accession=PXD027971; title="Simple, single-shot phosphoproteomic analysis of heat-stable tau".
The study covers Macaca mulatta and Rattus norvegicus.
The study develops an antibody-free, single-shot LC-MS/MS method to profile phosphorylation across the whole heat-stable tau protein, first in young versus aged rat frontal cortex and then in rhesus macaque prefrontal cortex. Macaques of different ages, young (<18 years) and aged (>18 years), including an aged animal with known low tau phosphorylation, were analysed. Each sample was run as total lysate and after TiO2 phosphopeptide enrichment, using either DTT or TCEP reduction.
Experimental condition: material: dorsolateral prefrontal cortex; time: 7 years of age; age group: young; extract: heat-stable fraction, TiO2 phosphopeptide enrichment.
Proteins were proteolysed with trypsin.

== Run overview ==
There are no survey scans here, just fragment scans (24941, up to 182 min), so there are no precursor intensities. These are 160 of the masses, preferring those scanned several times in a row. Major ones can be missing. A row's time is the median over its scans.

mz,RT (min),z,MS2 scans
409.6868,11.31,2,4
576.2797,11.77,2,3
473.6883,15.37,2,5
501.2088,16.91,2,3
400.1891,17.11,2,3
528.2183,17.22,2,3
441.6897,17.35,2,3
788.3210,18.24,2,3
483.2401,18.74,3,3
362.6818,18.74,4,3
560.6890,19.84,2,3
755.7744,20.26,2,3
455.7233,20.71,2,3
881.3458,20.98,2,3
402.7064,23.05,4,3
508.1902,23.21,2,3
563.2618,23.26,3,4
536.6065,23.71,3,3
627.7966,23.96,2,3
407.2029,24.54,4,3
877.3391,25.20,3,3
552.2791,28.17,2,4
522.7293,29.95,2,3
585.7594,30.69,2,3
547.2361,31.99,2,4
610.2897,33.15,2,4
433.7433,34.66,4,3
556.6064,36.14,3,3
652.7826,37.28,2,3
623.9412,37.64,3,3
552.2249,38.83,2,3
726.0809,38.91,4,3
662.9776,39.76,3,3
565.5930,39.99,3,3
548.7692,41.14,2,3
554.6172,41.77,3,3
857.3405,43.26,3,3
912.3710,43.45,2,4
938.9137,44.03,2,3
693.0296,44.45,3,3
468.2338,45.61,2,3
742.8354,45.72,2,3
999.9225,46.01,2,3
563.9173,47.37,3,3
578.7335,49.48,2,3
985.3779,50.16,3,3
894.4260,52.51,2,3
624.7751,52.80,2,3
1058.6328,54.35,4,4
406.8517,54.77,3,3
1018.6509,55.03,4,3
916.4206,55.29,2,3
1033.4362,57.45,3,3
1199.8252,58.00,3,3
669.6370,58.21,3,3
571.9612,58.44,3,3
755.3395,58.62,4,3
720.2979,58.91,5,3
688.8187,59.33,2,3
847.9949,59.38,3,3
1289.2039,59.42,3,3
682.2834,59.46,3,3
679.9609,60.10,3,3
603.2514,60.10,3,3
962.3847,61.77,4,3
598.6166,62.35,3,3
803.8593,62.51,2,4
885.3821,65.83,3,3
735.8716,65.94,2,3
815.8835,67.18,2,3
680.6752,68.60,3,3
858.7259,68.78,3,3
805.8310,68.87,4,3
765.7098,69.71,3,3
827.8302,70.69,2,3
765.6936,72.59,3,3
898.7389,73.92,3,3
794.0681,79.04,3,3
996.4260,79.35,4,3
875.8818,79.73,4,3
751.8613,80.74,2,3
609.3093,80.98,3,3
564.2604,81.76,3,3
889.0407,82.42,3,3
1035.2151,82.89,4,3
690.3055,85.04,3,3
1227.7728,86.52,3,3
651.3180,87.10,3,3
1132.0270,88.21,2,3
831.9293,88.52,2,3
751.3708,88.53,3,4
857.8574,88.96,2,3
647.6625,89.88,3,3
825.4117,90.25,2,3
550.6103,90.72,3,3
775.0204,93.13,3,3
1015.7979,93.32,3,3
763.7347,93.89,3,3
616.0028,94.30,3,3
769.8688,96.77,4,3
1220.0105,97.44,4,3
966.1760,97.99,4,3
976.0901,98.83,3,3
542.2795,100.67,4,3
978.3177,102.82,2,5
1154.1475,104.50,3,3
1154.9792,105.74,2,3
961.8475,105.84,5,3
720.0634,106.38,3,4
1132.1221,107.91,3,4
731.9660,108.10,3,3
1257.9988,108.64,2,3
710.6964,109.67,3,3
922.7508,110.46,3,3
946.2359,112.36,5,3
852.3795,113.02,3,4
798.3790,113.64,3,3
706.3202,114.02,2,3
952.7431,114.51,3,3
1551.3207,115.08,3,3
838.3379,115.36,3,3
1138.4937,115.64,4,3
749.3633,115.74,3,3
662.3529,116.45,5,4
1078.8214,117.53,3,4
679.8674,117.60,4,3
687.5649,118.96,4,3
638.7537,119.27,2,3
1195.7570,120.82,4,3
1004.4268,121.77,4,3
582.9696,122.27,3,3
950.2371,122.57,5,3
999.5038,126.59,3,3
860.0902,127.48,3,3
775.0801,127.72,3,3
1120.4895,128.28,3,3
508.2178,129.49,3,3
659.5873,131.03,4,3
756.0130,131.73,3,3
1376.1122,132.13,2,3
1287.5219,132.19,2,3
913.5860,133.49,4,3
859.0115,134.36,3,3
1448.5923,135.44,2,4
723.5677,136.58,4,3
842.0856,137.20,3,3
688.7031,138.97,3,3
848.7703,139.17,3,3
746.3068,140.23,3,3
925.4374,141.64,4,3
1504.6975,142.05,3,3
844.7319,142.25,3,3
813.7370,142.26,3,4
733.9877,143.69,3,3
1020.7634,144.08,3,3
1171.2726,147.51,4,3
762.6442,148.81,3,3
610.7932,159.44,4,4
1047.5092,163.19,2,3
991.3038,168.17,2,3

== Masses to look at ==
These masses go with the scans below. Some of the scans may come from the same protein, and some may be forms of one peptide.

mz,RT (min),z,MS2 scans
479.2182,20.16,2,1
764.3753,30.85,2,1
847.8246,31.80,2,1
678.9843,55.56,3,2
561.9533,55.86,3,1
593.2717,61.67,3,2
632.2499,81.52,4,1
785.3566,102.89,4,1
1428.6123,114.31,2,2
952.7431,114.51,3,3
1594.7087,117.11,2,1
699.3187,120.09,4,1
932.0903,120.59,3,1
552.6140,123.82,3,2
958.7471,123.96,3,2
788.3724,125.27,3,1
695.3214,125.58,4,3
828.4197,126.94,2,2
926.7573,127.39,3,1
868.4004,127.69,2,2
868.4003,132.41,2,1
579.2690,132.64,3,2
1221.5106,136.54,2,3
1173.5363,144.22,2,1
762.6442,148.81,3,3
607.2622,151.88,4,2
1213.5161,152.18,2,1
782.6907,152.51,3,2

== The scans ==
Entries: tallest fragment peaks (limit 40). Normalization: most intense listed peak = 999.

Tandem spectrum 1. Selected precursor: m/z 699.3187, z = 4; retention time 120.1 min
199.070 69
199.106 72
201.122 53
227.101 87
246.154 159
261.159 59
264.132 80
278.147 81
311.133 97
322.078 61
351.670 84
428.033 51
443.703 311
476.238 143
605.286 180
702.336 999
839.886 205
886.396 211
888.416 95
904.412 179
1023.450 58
Leading candidate: EAQSPS[Phospho]PPHPVSM[Oxidation]GPPTLWPETEAR, probability 30%; else EAQS[Phospho]PSPPHPVSM[Oxidation]GPPTLWPETEAR, probability 15%; else EAQSPSPPHPVS[Phospho]M[Oxidation]GPPTLWPETEAR, probability 5%; else EAQSPSPPHPVSM[Oxidation]GPPT[Phospho]LWPETEAR, probability 5%
Too few site-determining ions to place the modification firmly.
Labelled peaks (top candidate): y6 = 702.336, y5 = 605.286, y2 = 246.154, y4 = 476.238, b3-H2O = 311.133, y7 = 888.416, int. PE = 227.101, y6^2 = 351.670, int. PT = 199.106

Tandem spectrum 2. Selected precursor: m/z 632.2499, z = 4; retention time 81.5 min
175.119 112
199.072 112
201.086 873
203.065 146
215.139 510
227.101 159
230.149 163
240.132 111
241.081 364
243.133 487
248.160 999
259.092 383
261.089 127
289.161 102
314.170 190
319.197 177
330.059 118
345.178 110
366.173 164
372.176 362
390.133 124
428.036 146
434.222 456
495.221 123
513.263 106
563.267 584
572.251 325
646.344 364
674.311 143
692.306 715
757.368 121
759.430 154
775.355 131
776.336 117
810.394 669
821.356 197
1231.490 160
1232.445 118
Leading candidate: AELEEMEEVHPS[Phospho]DEEEEDATK, probability 99%
Labelled peaks: y2 = 248.160, b2 = 201.086, y6 = 692.306, y5 = 563.267, int. EL-CO = 215.139, int. EL = 243.133, y4 = 434.222, int. EE = 259.092, int. EE-H2O = 241.081, int. ELE = 372.176, b5 = 572.251, y7 = 821.356, b3 = 314.170, y3 = 319.197, int. EVH = 366.173, y2-H2O = 230.149, y11-H3PO4 = 1231.490, int. EM = 261.089, int. EEM = 390.133, int. EEVH = 495.221

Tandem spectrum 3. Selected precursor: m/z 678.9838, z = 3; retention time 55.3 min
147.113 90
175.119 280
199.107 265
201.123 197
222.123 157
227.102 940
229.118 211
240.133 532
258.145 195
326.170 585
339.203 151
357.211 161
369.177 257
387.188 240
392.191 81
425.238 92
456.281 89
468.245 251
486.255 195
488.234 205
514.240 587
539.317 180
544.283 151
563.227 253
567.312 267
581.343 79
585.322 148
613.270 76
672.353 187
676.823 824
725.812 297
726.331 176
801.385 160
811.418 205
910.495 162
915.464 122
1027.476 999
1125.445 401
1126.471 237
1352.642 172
Leading candidate: EKEVVPEVPEEQGS[Phospho]KDR, probability 99%
Labelled peaks: y9-H3PO4 = 1027.476, int. PE = 227.102, y12-H3PO4^2 = 676.823, y9-H3PO4^2 = 514.240, int. VPE = 326.170, b2-H2O = 240.133, y9 = 1125.445, y12^2 = 725.812, y1 = 175.119, b5-H2O = 567.312, int. PE-CO = 199.107, b3-H2O = 369.177, y9^2 = 563.227, b4-H2O = 468.245, b3 = 387.188, int. EV = 229.118, b7 = 811.418, int. EV-CO = 201.123, b4 = 486.255, b2 = 258.145, y12-H3PO4 = 1352.642, b8 = 910.495, int. KEV = 357.211, y7-H3PO4 = 801.385, y5-H3PO4 = 544.283, int. KEV-H2O = 339.203, b5 = 585.322, int. EVVP = 425.238, int. KEVV = 456.281

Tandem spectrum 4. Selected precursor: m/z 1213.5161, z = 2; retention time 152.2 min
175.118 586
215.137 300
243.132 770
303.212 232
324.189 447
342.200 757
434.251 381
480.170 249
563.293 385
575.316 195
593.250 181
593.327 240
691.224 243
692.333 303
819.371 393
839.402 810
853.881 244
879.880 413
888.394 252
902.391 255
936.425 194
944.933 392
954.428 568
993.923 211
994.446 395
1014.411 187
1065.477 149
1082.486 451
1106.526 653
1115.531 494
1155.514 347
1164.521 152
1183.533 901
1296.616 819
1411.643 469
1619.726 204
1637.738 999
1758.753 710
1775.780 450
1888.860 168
Leading candidate: ELVLS[Phospho]S[Phospho]PEDLTQDFEEMKR, probability 99%
Labelled peaks: y13 = 1637.738, y9 = 1183.533, y10 = 1296.616, y6 = 839.402, b2 = 243.132, b3 = 342.200, y1 = 175.118, y7 = 954.428, y11 = 1411.643, y8 = 1082.486, b3-H2O = 324.189, y13^2 = 819.371, y4 = 563.293, y3 = 434.251, y5 = 692.333, a2 = 215.137, y14-H3PO4^2 = 853.881, y2 = 303.212, y16-H3PO4^2 = 993.923, y13-H2O = 1619.726, y7-H2O = 936.425, p-H3PO4^2 = 1164.521

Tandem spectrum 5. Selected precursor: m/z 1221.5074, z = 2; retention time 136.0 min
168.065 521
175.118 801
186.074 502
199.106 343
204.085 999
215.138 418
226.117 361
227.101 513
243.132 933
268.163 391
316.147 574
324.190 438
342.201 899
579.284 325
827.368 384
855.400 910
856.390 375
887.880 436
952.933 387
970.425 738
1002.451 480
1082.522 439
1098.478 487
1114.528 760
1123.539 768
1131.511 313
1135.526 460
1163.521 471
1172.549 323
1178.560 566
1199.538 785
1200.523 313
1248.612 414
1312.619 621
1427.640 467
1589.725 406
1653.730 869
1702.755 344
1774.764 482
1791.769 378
Against scan 4, the neutral mass is about 15.98 Da heavier. Recurring here: scan 4's b2, b3 and y1. Shifted by that mass: that scan's y4 to 579.284, y6 to 855.400, y7 to 970.425, y8 to 1098.478, y9 to 1199.538.
Leading candidate: ELVLS[Phospho]S[Phospho]PEDLTQDFEEM[Oxidation]KR, probability 99%
Labelled peaks: b2 = 243.132, y6 = 855.400, b3 = 342.201, y13 = 1653.730, y1 = 175.118, y9 = 1199.538, y7 = 970.425, y10 = 1312.619, int. PE = 227.101, y8 = 1098.478, y11 = 1427.640, y9-CH4SO = 1135.526, b3-H2O = 324.190, a2 = 215.138, y10-CH4SO = 1248.612, y13-CH4SO = 1589.725, y13^2 = 827.368, int. PE-CO = 199.106, y4 = 579.284

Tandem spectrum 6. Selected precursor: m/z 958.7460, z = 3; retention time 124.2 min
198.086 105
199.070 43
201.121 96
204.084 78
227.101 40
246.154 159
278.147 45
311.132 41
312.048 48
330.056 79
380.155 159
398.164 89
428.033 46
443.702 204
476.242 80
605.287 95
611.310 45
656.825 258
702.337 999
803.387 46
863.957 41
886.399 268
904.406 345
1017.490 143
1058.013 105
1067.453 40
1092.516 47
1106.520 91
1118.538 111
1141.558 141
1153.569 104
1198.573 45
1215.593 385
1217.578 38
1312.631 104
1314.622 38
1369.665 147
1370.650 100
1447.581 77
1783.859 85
Leading candidate: EAQS[Phospho]PS[Phospho]PPHPVSMGPPTLW[Oxidation]PETEAR, probability 99%
Labelled peaks: y6 = 702.337, y10 = 1215.593, y7 = 904.406, y7-H2O = 886.399, y11^2 = 656.825, y7-H2O^2 = 443.702, y2 = 246.154, y12 = 1369.665, y8 = 1017.490, y9 = 1118.538, y19^2 = 1058.013, y11 = 1312.631, y5 = 605.287, b4-H3PO4 = 398.164, y16 = 1783.859, y4 = 476.242, y20-H3PO4^2 = 1092.516, int. PPTLW[Oxidation] = 611.310, y10-NH3 = 1198.573, b3-H2O = 311.132, int. PE = 227.101

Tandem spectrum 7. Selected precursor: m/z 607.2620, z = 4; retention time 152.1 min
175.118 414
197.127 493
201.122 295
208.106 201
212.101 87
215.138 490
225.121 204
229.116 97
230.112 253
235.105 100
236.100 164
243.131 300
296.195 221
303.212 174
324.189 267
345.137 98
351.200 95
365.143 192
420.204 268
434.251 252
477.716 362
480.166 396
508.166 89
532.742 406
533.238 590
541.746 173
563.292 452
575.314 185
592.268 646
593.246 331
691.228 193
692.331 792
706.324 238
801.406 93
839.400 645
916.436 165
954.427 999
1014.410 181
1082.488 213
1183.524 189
The same neutral mass as scan 4, in a different charge state and at about the same time. The peaks in common include scan 4's y2, y3, y4, y5, y6, y7, y8 and y9.
Leading candidate: ELVLS[Phospho]S[Phospho]PEDLTQDFEEMKR, probability 99%
Labelled peaks: y7 = 954.427, y5 = 692.331, y9^2 = 592.268, y6 = 839.400, y8-NH3^2 = 533.238, a2 = 215.138, y4 = 563.292, y1 = 175.118, y8-H2O^2 = 532.742, y7^2 = 477.716, b2 = 243.131, int. DL-CO = 201.122, y6^2 = 420.204, b3-H2O = 324.189, int. TQ = 230.112, y3 = 434.251, y11^2 = 706.324, y8 = 1082.488, b2-H2O = 225.121, y9 = 1183.524, y2 = 303.212, y8^2 = 541.746, int. TQD = 345.137, int. DL = 229.116, int. TQ-H2O = 212.101

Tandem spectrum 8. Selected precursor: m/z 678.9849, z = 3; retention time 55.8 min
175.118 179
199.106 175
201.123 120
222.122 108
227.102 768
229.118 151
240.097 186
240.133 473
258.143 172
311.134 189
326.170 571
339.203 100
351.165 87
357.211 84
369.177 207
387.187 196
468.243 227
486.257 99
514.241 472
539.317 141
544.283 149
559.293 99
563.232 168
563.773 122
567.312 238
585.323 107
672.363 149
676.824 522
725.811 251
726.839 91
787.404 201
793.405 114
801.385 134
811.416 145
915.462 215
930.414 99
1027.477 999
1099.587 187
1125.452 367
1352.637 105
Same precursor as scan 3. Recurring here: that scan's b3, b4, b5, b7, y1, y9, y9^2 and y12^2.
Leading candidate: EKEVVPEVPEEQGS[Phospho]KDR, probability 99%
Labelled peaks: y9-H3PO4 = 1027.477, int. PE = 227.102, int. VPE = 326.170, y12-H3PO4^2 = 676.824, b2-H2O = 240.133, y9-H3PO4^2 = 514.241, y9 = 1125.452, y12^2 = 725.811, b5-H2O = 567.312, b4-H2O = 468.243, b3-H2O = 369.177, b3 = 387.187, y1 = 175.118, int. PE-CO = 199.106, b2 = 258.143, y9^2 = 563.232, int. EV = 229.118, y5-H3PO4 = 544.283, b7 = 811.416, y7-H3PO4 = 801.385, y10-H3PO4^2 = 563.773, int. EV-CO = 201.123, b7-H2O = 793.405, b5 = 585.323, y12-H3PO4 = 1352.637, int. KEV-H2O = 339.203, y8-H3PO4 = 930.414, b4 = 486.257, int. KEV = 357.211

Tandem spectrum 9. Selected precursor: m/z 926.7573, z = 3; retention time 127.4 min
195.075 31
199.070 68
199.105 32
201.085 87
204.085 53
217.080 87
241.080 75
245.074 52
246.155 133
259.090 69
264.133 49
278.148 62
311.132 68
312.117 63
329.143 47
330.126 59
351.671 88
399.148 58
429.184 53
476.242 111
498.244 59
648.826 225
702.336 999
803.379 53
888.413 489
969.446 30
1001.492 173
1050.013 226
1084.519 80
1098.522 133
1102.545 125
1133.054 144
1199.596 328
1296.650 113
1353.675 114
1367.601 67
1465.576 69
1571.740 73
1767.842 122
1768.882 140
Against scan 6, the neutral mass is about 95.97 Da lighter. Recurring here: scan 6's y2, y4 and y6.
Leading candidate: EAQSPS[Phospho]PPHPVSMGPPTLWPETEAR, probability 99%
Labelled peaks: y6 = 702.336, y7 = 888.413, y10 = 1199.596, y19^2 = 1050.013, y11^2 = 648.826, y8 = 1001.492, y21-H3PO4^2 = 1133.054, y2 = 246.155, y9 = 1102.545, y12 = 1353.675, y11 = 1296.650, y4 = 476.242, y6^2 = 351.671, b2 = 201.085, y20-H3PO4^2 = 1084.519, y14 = 1571.740, b14-NH3 = 1465.576, b3-H2O = 311.132, b3-NH3 = 312.117, b4-NH3 = 399.148, b3 = 329.143, int. PT = 199.105

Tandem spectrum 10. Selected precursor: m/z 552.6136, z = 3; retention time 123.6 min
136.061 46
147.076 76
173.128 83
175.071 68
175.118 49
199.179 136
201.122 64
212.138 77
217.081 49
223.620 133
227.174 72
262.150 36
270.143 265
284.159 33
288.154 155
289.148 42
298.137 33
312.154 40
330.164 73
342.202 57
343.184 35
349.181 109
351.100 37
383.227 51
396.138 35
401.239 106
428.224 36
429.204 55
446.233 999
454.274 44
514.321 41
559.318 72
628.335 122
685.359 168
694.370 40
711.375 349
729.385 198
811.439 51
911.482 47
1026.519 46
Leading candidate: SSLLLDTVTS[Phospho]IPSSR, probability 95%
Labelled peaks: y4 = 446.233, b3-H2O = 270.143, y7-H3PO4 = 729.385, b3 = 288.154, int. LL-CO = 199.179, y4^2 = 223.620, y6-H3PO4 = 628.335, y3 = 349.181, b4 = 401.239, int. SL-CO = 173.128, a2 = 147.076, int. LDT = 330.164, int. LL = 227.174, y5 = 559.318, b2 = 175.071, int. SL = 201.122, int. LLD = 342.202, y4-NH3 = 429.204, b4-H2O = 383.227, y1 = 175.118, int. DT = 217.081, b5 = 514.321, int. LDT-H2O = 312.154, y4-H2O = 428.224, y2 = 262.150

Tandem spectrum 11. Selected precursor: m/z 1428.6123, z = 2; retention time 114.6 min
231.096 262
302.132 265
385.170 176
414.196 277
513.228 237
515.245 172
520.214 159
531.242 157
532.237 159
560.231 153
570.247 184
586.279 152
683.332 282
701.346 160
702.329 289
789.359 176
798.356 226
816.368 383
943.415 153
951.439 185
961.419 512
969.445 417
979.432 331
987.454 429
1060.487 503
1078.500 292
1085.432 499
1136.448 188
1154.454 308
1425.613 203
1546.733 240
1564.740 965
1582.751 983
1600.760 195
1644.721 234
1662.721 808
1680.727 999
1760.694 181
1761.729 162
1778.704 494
Leading candidate: TEATQGLDYVPSAGTIS[Phospho]PTSS[Phospho]LEEDK, probability 75%; else TEATQGLDYVPSAGTIS[Phospho]PTS[Phospho]SLEEDK, probability 10%
Too few site-determining ions to place the modification firmly.
Labelled peaks (top candidate): y16-H3PO4 = 1680.727, b9-H2O = 961.419, b10-H2O = 1060.487, y9 = 1085.432, y16 = 1778.704, y9-H3PO4 = 987.454, b8 = 816.368, b9 = 979.432, y10-H3PO4 = 1154.454, b10 = 1078.500, y6-H3PO4 = 702.329, b7-H2O = 683.332, int. QGLD = 414.196, b3 = 302.132, b2 = 231.096, b5-H2O = 513.228, b8-H2O = 798.356, y13-H3PO4 = 1425.613, a9 = 951.439, b6-H2O = 570.247, y16-H2O = 1760.694, y7-H3PO4 = 789.359, b4-H2O = 385.170, b7 = 701.346, y4 = 520.214, b5 = 531.242

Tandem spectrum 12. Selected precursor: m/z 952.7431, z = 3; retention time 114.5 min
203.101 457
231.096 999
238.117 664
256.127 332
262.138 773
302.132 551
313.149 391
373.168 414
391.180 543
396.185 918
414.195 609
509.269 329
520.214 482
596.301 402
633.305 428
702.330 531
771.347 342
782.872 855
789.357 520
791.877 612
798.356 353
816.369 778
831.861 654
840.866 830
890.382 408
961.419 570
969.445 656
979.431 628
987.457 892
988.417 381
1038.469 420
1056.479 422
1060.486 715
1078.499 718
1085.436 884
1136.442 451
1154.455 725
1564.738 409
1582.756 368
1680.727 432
Leading candidate: TEATQGLDYVPSAGTIS[Phospho]PTSS[Phospho]LEEDK, probability 65%; else TEATQGLDYVPSAGTIS[Phospho]PTS[Phospho]SLEEDK, probability 20%
Too few site-determining ions to place the modification firmly.
Labelled peaks (top candidate): b2 = 231.096, y9-H3PO4 = 987.457, y9 = 1085.436, y16-H3PO4^2 = 840.866, b8 = 816.369, y2 = 262.138, y10-H3PO4 = 1154.455, b10 = 1078.499, b10-H2O = 1060.486, int. PSA-H2O = 238.117, b9 = 979.431, int. QGLD = 414.195, b9-H2O = 961.419, b3 = 302.132, y3 = 391.180, y6-H3PO4 = 702.330, y7-H3PO4 = 789.357, a2 = 203.101, y16-H3PO4 = 1680.727, y5 = 633.305, y3-H2O = 373.168, int. PSAG = 313.149, b8-H2O = 798.356, int. PSA = 256.127

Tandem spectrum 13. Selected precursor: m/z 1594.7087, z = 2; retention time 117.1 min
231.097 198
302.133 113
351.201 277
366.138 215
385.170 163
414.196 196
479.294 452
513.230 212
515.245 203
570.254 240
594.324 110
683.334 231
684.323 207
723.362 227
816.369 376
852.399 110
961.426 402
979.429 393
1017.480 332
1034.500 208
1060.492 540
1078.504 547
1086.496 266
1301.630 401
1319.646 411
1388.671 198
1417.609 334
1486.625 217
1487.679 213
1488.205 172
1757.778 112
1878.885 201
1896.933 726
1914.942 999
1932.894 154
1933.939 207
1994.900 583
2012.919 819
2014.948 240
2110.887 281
Leading candidate: TEATQGLDYVPSAGTIS[Phospho]PTSS[Phospho]LEEDKGFK, probability 65%; else TEATQGLDYVPSAGTIS[Phospho]PTS[Phospho]SLEEDKGFK, probability 25%; else TEATQGLDYVPSAGTIS[Phospho]PT[Phospho]SSLEEDKGFK, probability 10%
Too few site-determining ions to place the modification firmly.
Labelled peaks (top candidate): y19-H3PO4 = 2012.919, b10 = 1078.504, b10-H2O = 1060.492, y4 = 479.294, y12-H3PO4 = 1319.646, b9-H2O = 961.426, b9 = 979.429, b8 = 816.369, y12 = 1417.609, y19 = 2110.887, y3 = 351.201, b6-H2O = 570.254, b7-H2O = 683.334, y6 = 723.362, y13-H3PO4 = 1486.625, b5-H2O = 513.230, y9-H3PO4 = 1034.500, b7-NH3 = 684.323, b2 = 231.097, int. QGLD = 414.196, b4-H2O = 385.170, b3 = 302.133, y16-H3PO4 = 1757.778, y7 = 852.399, y5 = 594.324

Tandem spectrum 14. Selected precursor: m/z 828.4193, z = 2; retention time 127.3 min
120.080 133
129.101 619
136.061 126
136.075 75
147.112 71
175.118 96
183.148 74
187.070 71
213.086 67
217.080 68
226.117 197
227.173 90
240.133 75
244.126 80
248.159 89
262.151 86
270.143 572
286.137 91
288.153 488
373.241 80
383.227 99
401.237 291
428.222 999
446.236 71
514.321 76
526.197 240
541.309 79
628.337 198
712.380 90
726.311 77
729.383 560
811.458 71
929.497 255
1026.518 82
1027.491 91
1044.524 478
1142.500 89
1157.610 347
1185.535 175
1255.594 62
Same neutral mass as scan 10, at another charge, but 4 min later. A modification may sit on another residue here, which would move the fragments between the two sites. Recurring here: scan 10's b3, b4, b5, y1 and y2.
Leading candidate: SSLLLDTVTSIPS[Phospho]SR, probability 80%; else SSLLLDTVTSIPSS[Phospho]R, probability 15%
Too few site-determining ions to place the modification firmly.
Labelled peaks (top candidate): y4-H3PO4 = 428.222, b3-H2O = 270.143, y7-H3PO4 = 729.383, b3 = 288.153, y10-H3PO4 = 1044.524, y11-H3PO4 = 1157.610, b4 = 401.237, y9-H3PO4 = 929.497, y4 = 526.197, y6-H3PO4 = 628.337, b4-H2O = 383.227, y1 = 175.118, y9 = 1027.491, b7-H2O = 712.380, int. LL = 227.173, y10 = 1142.500, y2 = 262.151, a4 = 373.241, y5-H3PO4 = 541.309, y6 = 726.311, b5 = 514.321, b8-H2O = 811.458, int. DT = 217.080, y11 = 1255.594

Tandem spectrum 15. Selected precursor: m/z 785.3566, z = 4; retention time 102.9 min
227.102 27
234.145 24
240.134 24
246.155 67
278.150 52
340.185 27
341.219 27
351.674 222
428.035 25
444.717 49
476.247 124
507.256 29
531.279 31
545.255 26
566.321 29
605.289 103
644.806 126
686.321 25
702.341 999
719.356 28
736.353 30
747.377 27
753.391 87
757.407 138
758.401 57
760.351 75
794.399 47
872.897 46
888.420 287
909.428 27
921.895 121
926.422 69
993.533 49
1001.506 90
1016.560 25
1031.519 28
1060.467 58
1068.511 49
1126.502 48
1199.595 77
Compared with scan 6, the neutral mass is about 264.18 Da heavier. The peaks in common include that scan's y2, y4, y5 and y6.
Leading candidate: SEKEAQSPS[Phospho]PPHPVSM[Oxidation]GPPTLWPETEAR, probability 65%; else SEKEAQSPSPPHPVS[Phospho]M[Oxidation]GPPTLWPETEAR, probability 20%
Too few site-determining ions to place the modification firmly.
Labelled peaks (top candidate): y6 = 702.341, y7 = 888.420, y6^2 = 351.674, y4 = 476.247, b17^2 = 921.895, y5 = 605.289, y8 = 1001.506, y10 = 1199.595, b7 = 760.351, b9-H3PO4 = 926.422, y2 = 246.155, b20-H2O^2 = 1060.467, y7^2 = 444.717, b17-H3PO4^2 = 872.897, int. PE = 227.102, b5 = 545.255

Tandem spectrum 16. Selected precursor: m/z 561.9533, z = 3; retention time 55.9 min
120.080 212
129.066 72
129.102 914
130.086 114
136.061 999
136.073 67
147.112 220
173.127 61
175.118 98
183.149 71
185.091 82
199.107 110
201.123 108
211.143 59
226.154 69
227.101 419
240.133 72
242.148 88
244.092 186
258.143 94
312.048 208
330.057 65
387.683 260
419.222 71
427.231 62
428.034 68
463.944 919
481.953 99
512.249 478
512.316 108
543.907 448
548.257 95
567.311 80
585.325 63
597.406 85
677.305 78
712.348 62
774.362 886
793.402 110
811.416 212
Relative to scan 3, the neutral mass is about 351.09 Da lighter. Shared peaks include that scan's b2, b5 and b7. Moved by the same mass, divided by the ion's charge: that scan's y9 to 774.362 (y7 here), y9^2 to 387.683 (y7^2 here).
Leading candidate: EKEVVPEVPEEQGSK, probability 99%
Labelled peaks: y1-H2O = 129.102, y7 = 774.362, y7^2 = 387.683, y1 = 147.112, b7 = 811.416, y1-NH3 = 130.086, b7-H2O = 793.402, y5 = 548.257, b2 = 258.143, b3-H2O^2 = 185.091, b5-H2O = 567.311, y6 = 677.305, b2-H2O = 240.133, y4 = 419.222, b5 = 585.325

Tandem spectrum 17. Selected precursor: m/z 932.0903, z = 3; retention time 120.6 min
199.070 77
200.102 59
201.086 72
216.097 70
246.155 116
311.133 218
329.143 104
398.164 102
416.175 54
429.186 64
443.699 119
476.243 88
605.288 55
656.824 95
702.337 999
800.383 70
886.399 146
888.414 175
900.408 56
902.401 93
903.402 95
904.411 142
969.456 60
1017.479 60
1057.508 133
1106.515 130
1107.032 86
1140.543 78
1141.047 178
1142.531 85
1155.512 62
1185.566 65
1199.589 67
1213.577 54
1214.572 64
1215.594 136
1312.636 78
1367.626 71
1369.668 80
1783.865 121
Relative to scan 6, this peptide measures about 79.97 Da lighter. The peaks in common include that scan's y5, y6, y7, y10, y11, y11^2, y12 and y16.
Leading candidate: EAQSPS[Phospho]PPHPVSMGPPTLW[Oxidation]PETEAR, probability 98%
Labelled peaks: y6 = 702.337, b3-H2O = 311.133, y21-H3PO4^2 = 1141.047, y7-H2O = 886.399, y7 = 904.411, y10 = 1215.594, y16 = 1783.865, y7-H2O^2 = 443.699, y2 = 246.155, b3 = 329.143, b4-H2O = 398.164, y11^2 = 656.824, y4 = 476.243, y12 = 1369.668, y11 = 1312.636, b2 = 201.086, int. QS = 216.097, int. AQ = 200.102, y5 = 605.288, b4 = 416.175

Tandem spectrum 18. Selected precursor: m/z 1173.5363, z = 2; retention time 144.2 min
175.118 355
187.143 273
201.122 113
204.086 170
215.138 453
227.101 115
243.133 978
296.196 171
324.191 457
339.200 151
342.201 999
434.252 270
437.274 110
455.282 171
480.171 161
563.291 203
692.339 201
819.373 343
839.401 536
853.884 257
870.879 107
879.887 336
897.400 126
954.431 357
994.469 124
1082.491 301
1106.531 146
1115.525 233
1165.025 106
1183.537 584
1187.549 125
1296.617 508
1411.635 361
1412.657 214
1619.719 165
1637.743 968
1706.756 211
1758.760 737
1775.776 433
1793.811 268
Against scan 4, the neutral mass is about 79.96 Da lighter. The peaks in common include that scan's y6, y7, y8, y9, y10, y11, y13 and y13^2.
Leading candidate: ELVLSS[Phospho]PEDLTQDFEEMKR, probability 99%
Labelled peaks: b3 = 342.201, b2 = 243.133, y13 = 1637.743, y9 = 1183.537, y6 = 839.401, y10 = 1296.617, b3-H2O = 324.191, a2 = 215.138, y11 = 1411.635, y7 = 954.431, y1 = 175.118, y13^2 = 819.373, y8 = 1082.491, y3 = 434.252, y14-H3PO4^2 = 853.884, y14-H3PO4 = 1706.756, y4 = 563.291, y5 = 692.339, b4 = 455.282, y13-H2O = 1619.719, y15-H3PO4^2 = 897.400, int. PE = 227.101, int. LS = 201.122, b4-H2O = 437.274

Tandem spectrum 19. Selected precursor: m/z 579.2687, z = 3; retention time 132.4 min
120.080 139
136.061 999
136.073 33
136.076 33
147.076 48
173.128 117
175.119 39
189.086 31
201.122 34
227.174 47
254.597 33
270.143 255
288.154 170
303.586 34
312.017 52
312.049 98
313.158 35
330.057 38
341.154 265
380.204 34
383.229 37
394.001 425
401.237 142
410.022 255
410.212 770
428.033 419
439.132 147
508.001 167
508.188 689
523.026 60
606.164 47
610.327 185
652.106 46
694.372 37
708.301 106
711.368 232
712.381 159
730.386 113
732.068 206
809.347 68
Against scan 10, the neutral mass is about 79.97 Da heavier. Shared peaks include that scan's b3, b4 and y1.
Leading candidate: SSLLLDTVTSIPS[Phospho]S[Phospho]R, probability 99%
Labelled peaks: y4-H3PO4 = 508.188, b3-H2O = 270.143, b3 = 288.154, b7-H2O = 712.381, b4 = 401.237, b7 = 730.386, y6-H3PO4 = 708.301, y7-H3PO4 = 809.347, a2 = 147.076, y4 = 606.164, y1 = 175.119, b4-H2O = 383.229, y4^2 = 303.586, y4-H3PO4^2 = 254.597

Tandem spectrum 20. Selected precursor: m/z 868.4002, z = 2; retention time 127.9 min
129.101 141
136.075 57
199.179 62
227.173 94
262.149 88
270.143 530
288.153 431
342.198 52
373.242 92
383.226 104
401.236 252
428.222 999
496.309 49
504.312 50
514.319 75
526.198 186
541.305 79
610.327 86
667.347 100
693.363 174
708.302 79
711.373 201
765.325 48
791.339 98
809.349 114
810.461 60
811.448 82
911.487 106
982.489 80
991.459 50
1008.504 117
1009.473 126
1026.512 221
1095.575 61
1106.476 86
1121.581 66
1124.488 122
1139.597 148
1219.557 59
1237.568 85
Against scan 10, the neutral mass is about 79.97 Da heavier. Shared peaks include scan 10's b3, b4, b5 and y2. Moved by the same mass: that scan's y4 to 526.198.
Leading candidate: SSLLLDTVTS[Phospho]IPS[Phospho]SR, probability 75%; else SSLLLDTVTS[Phospho]IPSS[Phospho]R, probability 10%; else SSLLLDTVT[Phospho]SIPS[Phospho]SR, probability 5%
Too few site-determining ions to place the modification firmly.
Labelled peaks (top candidate): y4-H3PO4 = 428.222, b3-H2O = 270.143, b3 = 288.153, b4 = 401.236, y4 = 526.198, y10-H3PO4 = 1124.488, y7-H3PO4 = 809.349, b4-H2O = 383.226, int. LL = 227.173, a4 = 373.242, y2 = 262.149, y11-H3PO4 = 1237.568, b8-H2O = 811.448, y5-H3PO4 = 541.305, y6-H3PO4 = 708.302, b5 = 514.319, int. LL-CO = 199.179, int. LLD = 342.198, b5-H2O = 496.309

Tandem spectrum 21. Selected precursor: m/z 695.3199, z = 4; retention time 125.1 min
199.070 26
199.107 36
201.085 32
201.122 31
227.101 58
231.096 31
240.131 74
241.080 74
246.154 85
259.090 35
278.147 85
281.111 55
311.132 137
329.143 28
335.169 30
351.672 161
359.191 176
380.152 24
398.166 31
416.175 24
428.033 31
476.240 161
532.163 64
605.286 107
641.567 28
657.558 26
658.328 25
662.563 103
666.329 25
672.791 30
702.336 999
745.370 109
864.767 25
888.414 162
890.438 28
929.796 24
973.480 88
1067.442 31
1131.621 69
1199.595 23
Same neutral mass as scan 9, in a different charge state, but 2 min earlier. Shared peaks include that scan's b2, b3, y2, y4, y6, y6^2, y7 and y10.
Leading candidate: EAQSPS[Phospho]PPHPVSMGPPTLWPETEAR, probability 65%; else EAQSPSPPHPVS[Phospho]MGPPTLWPETEAR, probability 15%
Too few site-determining ions to place the modification firmly.
Labelled peaks (top candidate): y6 = 702.336, y7 = 888.414, y4 = 476.240, y6^2 = 351.672, b3-H2O = 311.132, y5 = 605.286, y2 = 246.154, int. PE = 227.101, int. PT = 199.107, b2 = 201.085, int. ET = 231.096, b4-H2O = 398.166, b3 = 329.143, b4 = 416.175, y10 = 1199.595

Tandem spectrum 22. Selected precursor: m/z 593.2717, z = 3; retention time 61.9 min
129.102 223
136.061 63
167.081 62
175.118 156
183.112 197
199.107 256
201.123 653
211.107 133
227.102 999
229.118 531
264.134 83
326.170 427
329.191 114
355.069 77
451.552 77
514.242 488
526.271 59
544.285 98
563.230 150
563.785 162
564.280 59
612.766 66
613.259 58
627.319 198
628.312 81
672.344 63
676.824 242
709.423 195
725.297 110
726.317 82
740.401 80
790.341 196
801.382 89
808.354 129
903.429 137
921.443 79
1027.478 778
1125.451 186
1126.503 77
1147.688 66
Relative to scan 3, the neutral mass is about 257.14 Da lighter. Recurring here: that scan's y1, y9 and y9^2. Moved by the same mass: that scan's b4 to 229.118 (b2 here).
Leading candidate: EVVPEVPEEQGS[Phospho]KDR, probability 99%
Labelled peaks: int. PE = 227.102, y9-H3PO4 = 1027.478, a2 = 201.123, b2 = 229.118, y9-H3PO4^2 = 514.242, int. VPE = 326.170, int. PE-CO = 199.107, y12-H3PO4^2 = 676.824, y9 = 1125.451, y1 = 175.118, y9^2 = 563.230, b2-H2O = 211.107, y5-H3PO4 = 544.285, y7-H3PO4 = 801.382, y10^2 = 612.766, y6-H3PO4 = 672.344

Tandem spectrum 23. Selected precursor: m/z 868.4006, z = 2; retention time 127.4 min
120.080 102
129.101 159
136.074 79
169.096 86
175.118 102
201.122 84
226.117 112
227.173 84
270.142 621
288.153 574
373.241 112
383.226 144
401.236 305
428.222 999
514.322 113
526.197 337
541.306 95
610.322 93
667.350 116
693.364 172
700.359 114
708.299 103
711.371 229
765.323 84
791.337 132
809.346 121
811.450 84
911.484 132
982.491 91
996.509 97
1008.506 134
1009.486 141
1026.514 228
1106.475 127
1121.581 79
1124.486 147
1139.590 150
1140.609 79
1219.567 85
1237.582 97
The same neutral mass as scan 19, in a different charge state, but 5 min earlier. A modification may sit on another residue here, which would move the fragments between the two sites. Recurring here: that scan's b3, b4 and y1.
Leading candidate: SSLLLDTVTS[Phospho]IPSS[Phospho]R, probability 55%; else SSLLLDTVTS[Phospho]IPS[Phospho]SR, probability 35%; else SSLLLDTVT[Phospho]SIPSS[Phospho]R, probability 5%
Too few site-determining ions to place the modification firmly.
Labelled peaks (top candidate): y4-H3PO4 = 428.222, b3-H2O = 270.142, b3 = 288.153, y4 = 526.197, b4 = 401.236, y10-H3PO4 = 1124.486, b4-H2O = 383.226, y7-H3PO4 = 809.346, b5 = 514.322, a4 = 373.241, y6-H3PO4 = 708.299, y1 = 175.118, y11-H3PO4 = 1237.582, y5-H3PO4 = 541.306, int. LL = 227.173, int. SL = 201.122, b8-H2O = 811.450

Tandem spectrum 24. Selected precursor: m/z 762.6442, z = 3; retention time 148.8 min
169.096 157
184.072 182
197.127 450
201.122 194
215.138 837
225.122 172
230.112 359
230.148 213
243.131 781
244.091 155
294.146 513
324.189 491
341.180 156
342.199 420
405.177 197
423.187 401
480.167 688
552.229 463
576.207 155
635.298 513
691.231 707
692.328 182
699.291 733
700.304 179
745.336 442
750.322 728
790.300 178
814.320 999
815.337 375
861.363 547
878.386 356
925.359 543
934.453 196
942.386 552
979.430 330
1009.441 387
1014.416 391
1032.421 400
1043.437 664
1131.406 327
Relative to scan 5, the neutral mass is about 156.09 Da lighter. The peaks in common include scan 5's b2 and b3. Moved by the same mass: scan 5's y4 to 423.187 (y3 here), y7 to 814.320 (y6 here), y8 to 942.386 (y7 here), y9 to 1043.437 (y8 here).
Leading candidate: ELVLS[Phospho]S[Phospho]PEDLTQDFEEM[Oxidation]K, probability 99%
Labelled peaks: y6 = 814.320, a2 = 215.138, b2 = 243.131, y5 = 699.291, y6-CH4SO = 750.322, y8 = 1043.437, y7 = 942.386, y7-NH3 = 925.359, y2 = 294.146, y5-CH4SO = 635.298, b3-H2O = 324.189, y4 = 552.229, b3 = 342.199, y3 = 423.187, b9-H3PO4 = 1032.421, int. TQ = 230.112, y7-CH4SO = 878.386, y8-CH4SO = 979.430, y2-CH4SO = 230.148, y3-H2O = 405.177, b2-H2O = 225.122, int. QD = 244.091

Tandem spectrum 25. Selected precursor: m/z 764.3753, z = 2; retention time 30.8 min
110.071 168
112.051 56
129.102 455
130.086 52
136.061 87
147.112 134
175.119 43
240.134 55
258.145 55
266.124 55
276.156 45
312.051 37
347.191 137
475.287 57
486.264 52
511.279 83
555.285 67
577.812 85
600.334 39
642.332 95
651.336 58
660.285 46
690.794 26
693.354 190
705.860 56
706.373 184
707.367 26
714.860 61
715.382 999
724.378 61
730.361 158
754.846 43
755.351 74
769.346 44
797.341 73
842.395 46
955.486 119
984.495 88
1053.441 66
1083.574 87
Leading candidate: VRTES[Phospho]SEALKAEK, probability 65%; else VRTESS[Phospho]EALKAEK, probability 30%
Too few site-determining ions to place the modification firmly.
Labelled peaks (top candidate): p-H3PO4^2 = 715.382, y1-H2O = 129.102, y3 = 347.191, y1 = 147.112, b9-H3PO4 = 955.486, b10-H3PO4 = 1083.574, b11-H3PO4^2 = 577.812, b5-H3PO4 = 555.285, y4 = 475.287, y2-H2O = 258.145, y1-NH3 = 130.086, b4 = 486.264, b8-H3PO4 = 842.395, y2 = 276.156

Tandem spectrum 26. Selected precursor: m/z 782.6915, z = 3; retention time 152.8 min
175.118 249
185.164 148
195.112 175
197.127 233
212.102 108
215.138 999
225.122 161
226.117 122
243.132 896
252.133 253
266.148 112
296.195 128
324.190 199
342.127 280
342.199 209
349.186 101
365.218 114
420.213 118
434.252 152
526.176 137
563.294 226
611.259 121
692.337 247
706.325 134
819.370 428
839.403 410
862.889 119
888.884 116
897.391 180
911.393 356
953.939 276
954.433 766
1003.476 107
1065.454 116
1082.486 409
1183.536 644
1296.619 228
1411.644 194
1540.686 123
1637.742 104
The same neutral mass as scan 18, at another charge, but 9 min later. A modification may sit on another residue here, which would move the fragments between the two sites. The peaks in common include that scan's y6, y7, y8, y9, y10, y11, y13 and y13^2.
Leading candidate: ELVLS[Phospho]SPEDLTQDFEEMKR, probability 85%; else ELVLSS[Phospho]PEDLTQDFEEMKR, probability 15%
Too few site-determining ions to place the modification firmly.
Labelled peaks (top candidate): a2 = 215.138, b2 = 243.132, y7 = 954.433, y9 = 1183.536, y13^2 = 819.370, y6 = 839.403, y8 = 1082.486, int. PED = 342.127, y16-H3PO4^2 = 953.939, y1 = 175.118, y5 = 692.337, y10 = 1296.619, y4 = 563.294, b3 = 342.199, b3-H2O = 324.190, y11 = 1411.644, y15-H3PO4^2 = 897.391, b2-H2O = 225.122, y3 = 434.252, y11^2 = 706.325, y12 = 1540.686, y14^2 = 862.889, y8-NH3 = 1065.454, y17-H3PO4^2 = 1003.476, y13 = 1637.742

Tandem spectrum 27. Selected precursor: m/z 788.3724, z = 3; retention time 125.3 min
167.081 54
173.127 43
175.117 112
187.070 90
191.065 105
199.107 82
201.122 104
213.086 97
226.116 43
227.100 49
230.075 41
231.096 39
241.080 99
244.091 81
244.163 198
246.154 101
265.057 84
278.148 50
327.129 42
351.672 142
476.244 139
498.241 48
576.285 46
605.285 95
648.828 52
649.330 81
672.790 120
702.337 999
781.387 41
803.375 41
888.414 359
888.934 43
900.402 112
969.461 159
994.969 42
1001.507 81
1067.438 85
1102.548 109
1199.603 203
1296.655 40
Against scan 9, this peptide measures about 415.15 Da lighter. The peaks in common include scan 9's y6, y6^2, y7, y8, y9, y10, y11 and y11^2.
Leading candidate: PS[Phospho]PPHPVSMGPPTLWPETEAR, probability 98%
Labelled peaks: y6 = 702.337, y7 = 888.414, y10 = 1199.603, b10-H3PO4 = 969.461, y6^2 = 351.672, y4 = 476.244, b13-H2O^2 = 672.790, y1 = 175.117, y9 = 1102.548, y2 = 246.154, int. ET-H2O = 213.086, y5 = 605.285, b10 = 1067.438, b2 = 265.057, int. PT = 199.107, y11^2 M+1 = 649.330, y8 = 1001.507, b2-H3PO4 = 167.081, y11^2 = 648.828, int. PE = 227.100, b5-H3PO4 = 498.241, b8-H3PO4 = 781.387, y11 = 1296.655, int. ET = 231.096

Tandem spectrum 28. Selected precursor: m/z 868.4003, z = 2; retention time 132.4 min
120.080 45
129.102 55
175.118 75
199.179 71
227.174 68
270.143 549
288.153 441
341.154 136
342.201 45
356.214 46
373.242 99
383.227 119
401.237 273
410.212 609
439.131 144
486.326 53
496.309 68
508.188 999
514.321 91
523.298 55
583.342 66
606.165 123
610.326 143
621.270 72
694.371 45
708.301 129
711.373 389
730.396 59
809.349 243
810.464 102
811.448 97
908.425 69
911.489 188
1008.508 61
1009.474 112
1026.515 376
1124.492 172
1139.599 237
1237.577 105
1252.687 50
Same neutral mass as scan 19, at another charge and at about the same time. Recurring here: that scan's b3, b4, b7, y1 and y4.
Leading candidate: SSLLLDTVTSIPS[Phospho]S[Phospho]R, probability 99%
Labelled peaks: y4-H3PO4 = 508.188, b3-H2O = 270.143, b3 = 288.153, b4 = 401.237, y7-H3PO4 = 809.349, y10-H3PO4 = 1124.492, y6-H3PO4 = 708.301, y4 = 606.165, b4-H2O = 383.227, y9-H3PO4 = 1009.474, y11-H3PO4 = 1237.577, a4 = 373.242, b8-H2O = 811.448, b5 = 514.321, y1 = 175.118, y5-H3PO4 = 621.270, int. LL-CO = 199.179, y8-H3PO4 = 908.425, b5-H2O = 496.309, int. LL = 227.174, b7 = 730.396, a5 = 486.326, int. LLD = 342.201

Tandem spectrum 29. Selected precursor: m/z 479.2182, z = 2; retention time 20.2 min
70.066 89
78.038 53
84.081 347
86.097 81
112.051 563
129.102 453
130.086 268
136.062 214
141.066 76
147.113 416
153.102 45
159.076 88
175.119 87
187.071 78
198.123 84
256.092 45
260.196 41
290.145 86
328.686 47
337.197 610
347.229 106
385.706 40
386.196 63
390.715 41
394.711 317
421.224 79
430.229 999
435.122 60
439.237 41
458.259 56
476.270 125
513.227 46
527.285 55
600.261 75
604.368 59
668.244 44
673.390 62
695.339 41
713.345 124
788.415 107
Leading candidate: ADS[Phospho]KESLK, probability 99%
Labelled peaks: p-H3PO4^2 = 430.229, y6-H3PO4^2 = 337.197, y1-H2O = 129.102, y1 = 147.113, imm(K-NH3) = 84.081, y7-H3PO4^2 = 394.711, y1-NH3 = 130.086, y4 = 476.270, b7-H3PO4 = 713.345, y7-H3PO4 = 788.415, y3 = 347.229, a2 = 159.076, imm(L/I) = 86.097, b2 = 187.071, b6-H3PO4 = 600.261, y6-H3PO4 = 673.390, y5 = 604.368, y4-H2O = 458.259, b5-H3PO4 = 513.227, b3-H3PO4 = 256.092, y2 = 260.196

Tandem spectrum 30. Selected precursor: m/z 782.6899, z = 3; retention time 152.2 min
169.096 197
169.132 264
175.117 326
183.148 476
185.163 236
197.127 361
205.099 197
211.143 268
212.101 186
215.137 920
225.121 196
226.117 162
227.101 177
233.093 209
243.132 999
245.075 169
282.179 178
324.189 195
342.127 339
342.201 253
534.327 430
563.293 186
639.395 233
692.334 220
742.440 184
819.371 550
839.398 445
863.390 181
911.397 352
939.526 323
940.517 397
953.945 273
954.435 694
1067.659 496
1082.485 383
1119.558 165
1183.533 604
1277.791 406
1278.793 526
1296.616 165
Same precursor as scan 26. A modification may sit on another residue here, which would move the fragments between the two sites. The peaks in common include that scan's y4, y5, y6, y7, y8, y9, y10 and y13^2.
Leading candidate: ELVLSS[Phospho]PEDLTQDFEEMKR, probability 85%; else ELVLS[Phospho]SPEDLTQDFEEMKR, probability 15%
Too few site-determining ions to place the modification firmly.
Labelled peaks (top candidate): b2 = 243.132, a2 = 215.137, y7 = 954.435, y9 = 1183.533, y13^2 = 819.371, y6 = 839.398, y8 = 1082.485, int. PED = 342.127, y1 = 175.117, y16-H3PO4^2 = 953.945, b3 = 342.201, y5 = 692.334, b2-H2O = 225.121, b3-H2O = 324.189, y4 = 563.293, int. PE = 227.101, int. ED = 245.075, y10 = 1296.616

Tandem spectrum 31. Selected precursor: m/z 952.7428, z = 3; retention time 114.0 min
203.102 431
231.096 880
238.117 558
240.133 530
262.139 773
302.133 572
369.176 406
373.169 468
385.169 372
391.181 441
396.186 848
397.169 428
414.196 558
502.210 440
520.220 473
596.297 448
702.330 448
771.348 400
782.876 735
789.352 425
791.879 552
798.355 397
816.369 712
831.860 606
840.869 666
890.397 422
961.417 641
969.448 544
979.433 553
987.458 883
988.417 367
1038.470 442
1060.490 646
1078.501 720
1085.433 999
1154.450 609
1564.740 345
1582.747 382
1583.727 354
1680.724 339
Leading candidate: TEATQGLDYVPSAGTIS[Phospho]PTSS[Phospho]LEEDK, probability 75%; else TEATQGLDYVPSAGTIS[Phospho]PTS[Phospho]SLEEDK, probability 20%
Too few site-determining ions to place the modification firmly.
Labelled peaks (top candidate): y9 = 1085.433, y9-H3PO4 = 987.458, b2 = 231.096, y2 = 262.139, b10 = 1078.501, b8 = 816.369, y16-H3PO4^2 = 840.869, b10-H2O = 1060.490, b9-H2O = 961.417, y10-H3PO4 = 1154.450, b3 = 302.133, int. QGLD = 414.196, b9 = 979.433, y4 = 520.220, y3-H2O = 373.169, y6-H3PO4 = 702.330, y3 = 391.181, y4-H2O = 502.210, a2 = 203.102, y7-H3PO4 = 789.352, y8-H3PO4 = 890.397, b8-H2O = 798.355, b4-H2O = 385.169, y16-H3PO4 = 1680.724

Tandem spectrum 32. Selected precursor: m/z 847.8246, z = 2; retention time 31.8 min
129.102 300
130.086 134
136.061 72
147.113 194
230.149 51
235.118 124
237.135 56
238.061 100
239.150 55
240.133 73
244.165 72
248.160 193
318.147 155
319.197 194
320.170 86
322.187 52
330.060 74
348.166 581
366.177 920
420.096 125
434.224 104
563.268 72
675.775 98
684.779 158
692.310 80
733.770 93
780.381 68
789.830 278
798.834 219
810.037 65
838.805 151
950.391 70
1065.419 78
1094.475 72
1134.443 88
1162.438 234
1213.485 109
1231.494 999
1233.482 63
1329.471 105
Compared with scan 2, this peptide measures about 831.34 Da lighter. The peaks in common include that scan's y2, y3, y4, y5 and y6.
Leading candidate: EVHPS[Phospho]DEEEEDATK, probability 99%
Labelled peaks: y11-H3PO4 = 1231.494, b3 = 366.177, b3-H2O = 348.166, y1-H2O = 129.102, p-H3PO4^2 = 798.834, y3 = 319.197, y1 = 147.113, y2 = 248.160, y12-H3PO4^2 = 684.779, y1-NH3 = 130.086, int. HP = 235.118, y11 = 1329.471, y4 = 434.224, y12^2 = 733.770, y10-H3PO4 = 1134.443, y6 = 692.310, y9 = 1065.419, y5 = 563.268, y8 = 950.391, int. VH = 237.135, y2-H2O = 230.149

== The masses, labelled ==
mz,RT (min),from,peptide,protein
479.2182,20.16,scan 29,ADS[Phospho]KESLK,Microtubule associated protein 1A (G7MX09)
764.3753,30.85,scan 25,VRTES[Phospho]SEALKAEK (site uncertain),Microtubule associated protein 1A (G7MX09)
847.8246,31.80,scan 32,EVHPS[Phospho]DEEEEDATK,Microtubule associated protein 1A (G7MX09)
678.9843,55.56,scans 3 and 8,EKEVVPEVPEEQGS[Phospho]KDR,Microtubule associated protein 1A (G7MX09)
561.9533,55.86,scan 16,EKEVVPEVPEEQGSK,Microtubule associated protein 1A (G7MX09)
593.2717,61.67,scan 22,EVVPEVPEEQGS[Phospho]KDR,Microtubule associated protein 1A (G7MX09)
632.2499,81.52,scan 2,AELEEMEEVHPS[Phospho]DEEEEDATK,Microtubule associated protein 1A (G7MX09)
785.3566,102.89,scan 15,SEKEAQSPS[Phospho]PPHPVSM[Oxidation]GPPTLWPETEAR (site uncertain),a variant or close relative of Microtubule associated protein 1A (G7MX09)
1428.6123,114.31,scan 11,TEATQGLDYVPSAGTIS[Phospho]PTSS[Phospho]LEEDK (site uncertain),Microtubule associated protein 1A (G7MX09)
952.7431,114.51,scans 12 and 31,TEATQGLDYVPSAGTIS[Phospho]PTSS[Phospho]LEEDK (site uncertain),Microtubule associated protein 1A (G7MX09)
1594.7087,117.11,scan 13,TEATQGLDYVPSAGTIS[Phospho]PTSS[Phospho]LEEDKGFK (site uncertain),Microtubule associated protein 1A (G7MX09)
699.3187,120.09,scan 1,EAQSPS[Phospho]PPHPVSM[Oxidation]GPPTLWPETEAR (only a guess),"a variant or close relative of Microtubule associated protein 1A (G7MX09), if the peptide is right"
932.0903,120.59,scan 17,EAQSPS[Phospho]PPHPVSMGPPTLW[Oxidation]PETEAR,a variant or close relative of Microtubule associated protein 1A (G7MX09)
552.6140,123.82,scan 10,SSLLLDTVTS[Phospho]IPSSR,Microtubule associated protein 1A (G7MX09)
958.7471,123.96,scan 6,EAQS[Phospho]PS[Phospho]PPHPVSMGPPTLW[Oxidation]PETEAR,a variant or close relative of Microtubule associated protein 1A (G7MX09)
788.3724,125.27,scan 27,PS[Phospho]PPHPVSMGPPTLWPETEAR,a variant or close relative of Microtubule associated protein 1A (G7MX09)
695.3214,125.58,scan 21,EAQSPS[Phospho]PPHPVSMGPPTLWPETEAR (site uncertain),a variant or close relative of Microtubule associated protein 1A (G7MX09)
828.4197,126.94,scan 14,SSLLLDTVTSIPS[Phospho]SR (site uncertain),Microtubule associated protein 1A (G7MX09)
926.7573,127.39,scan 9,EAQSPS[Phospho]PPHPVSMGPPTLWPETEAR,a variant or close relative of Microtubule associated protein 1A (G7MX09)
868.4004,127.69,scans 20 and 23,SSLLLDTVTS[Phospho]IPS[Phospho]SR (site uncertain),Microtubule associated protein 1A (G7MX09)
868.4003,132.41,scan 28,SSLLLDTVTSIPS[Phospho]S[Phospho]R,Microtubule associated protein 1A (G7MX09)
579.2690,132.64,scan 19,SSLLLDTVTSIPS[Phospho]S[Phospho]R,Microtubule associated protein 1A (G7MX09)
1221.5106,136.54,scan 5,ELVLS[Phospho]S[Phospho]PEDLTQDFEEM[Oxidation]KR,Microtubule associated protein 1A (G7MX09)
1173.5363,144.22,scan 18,ELVLSS[Phospho]PEDLTQDFEEMKR,Microtubule associated protein 1A (G7MX09)
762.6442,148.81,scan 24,ELVLS[Phospho]S[Phospho]PEDLTQDFEEM[Oxidation]K,Microtubule associated protein 1A (G7MX09)
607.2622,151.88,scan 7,ELVLS[Phospho]S[Phospho]PEDLTQDFEEMKR,Microtubule associated protein 1A (G7MX09)
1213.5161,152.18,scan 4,ELVLS[Phospho]S[Phospho]PEDLTQDFEEMKR,Microtubule associated protein 1A (G7MX09)
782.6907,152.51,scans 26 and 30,ELVLS[Phospho]SPEDLTQDFEEMKR (site uncertain),Microtubule associated protein 1A (G7MX09)

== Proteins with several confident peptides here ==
- Scans 2, 3, 4, 5, 6, 7, 8, 9, 10, 11, 12, 13, 14, 15, 16, 17, 18, 19, 20, 21, 22, 23, 24, 25, 26, 27, 28, 29, 30, 31 and 32: 15 peptides of Microtubule associated protein 1A (EGK_17426, G7MX09) or of its close relatives. Scan 1 may belong here too.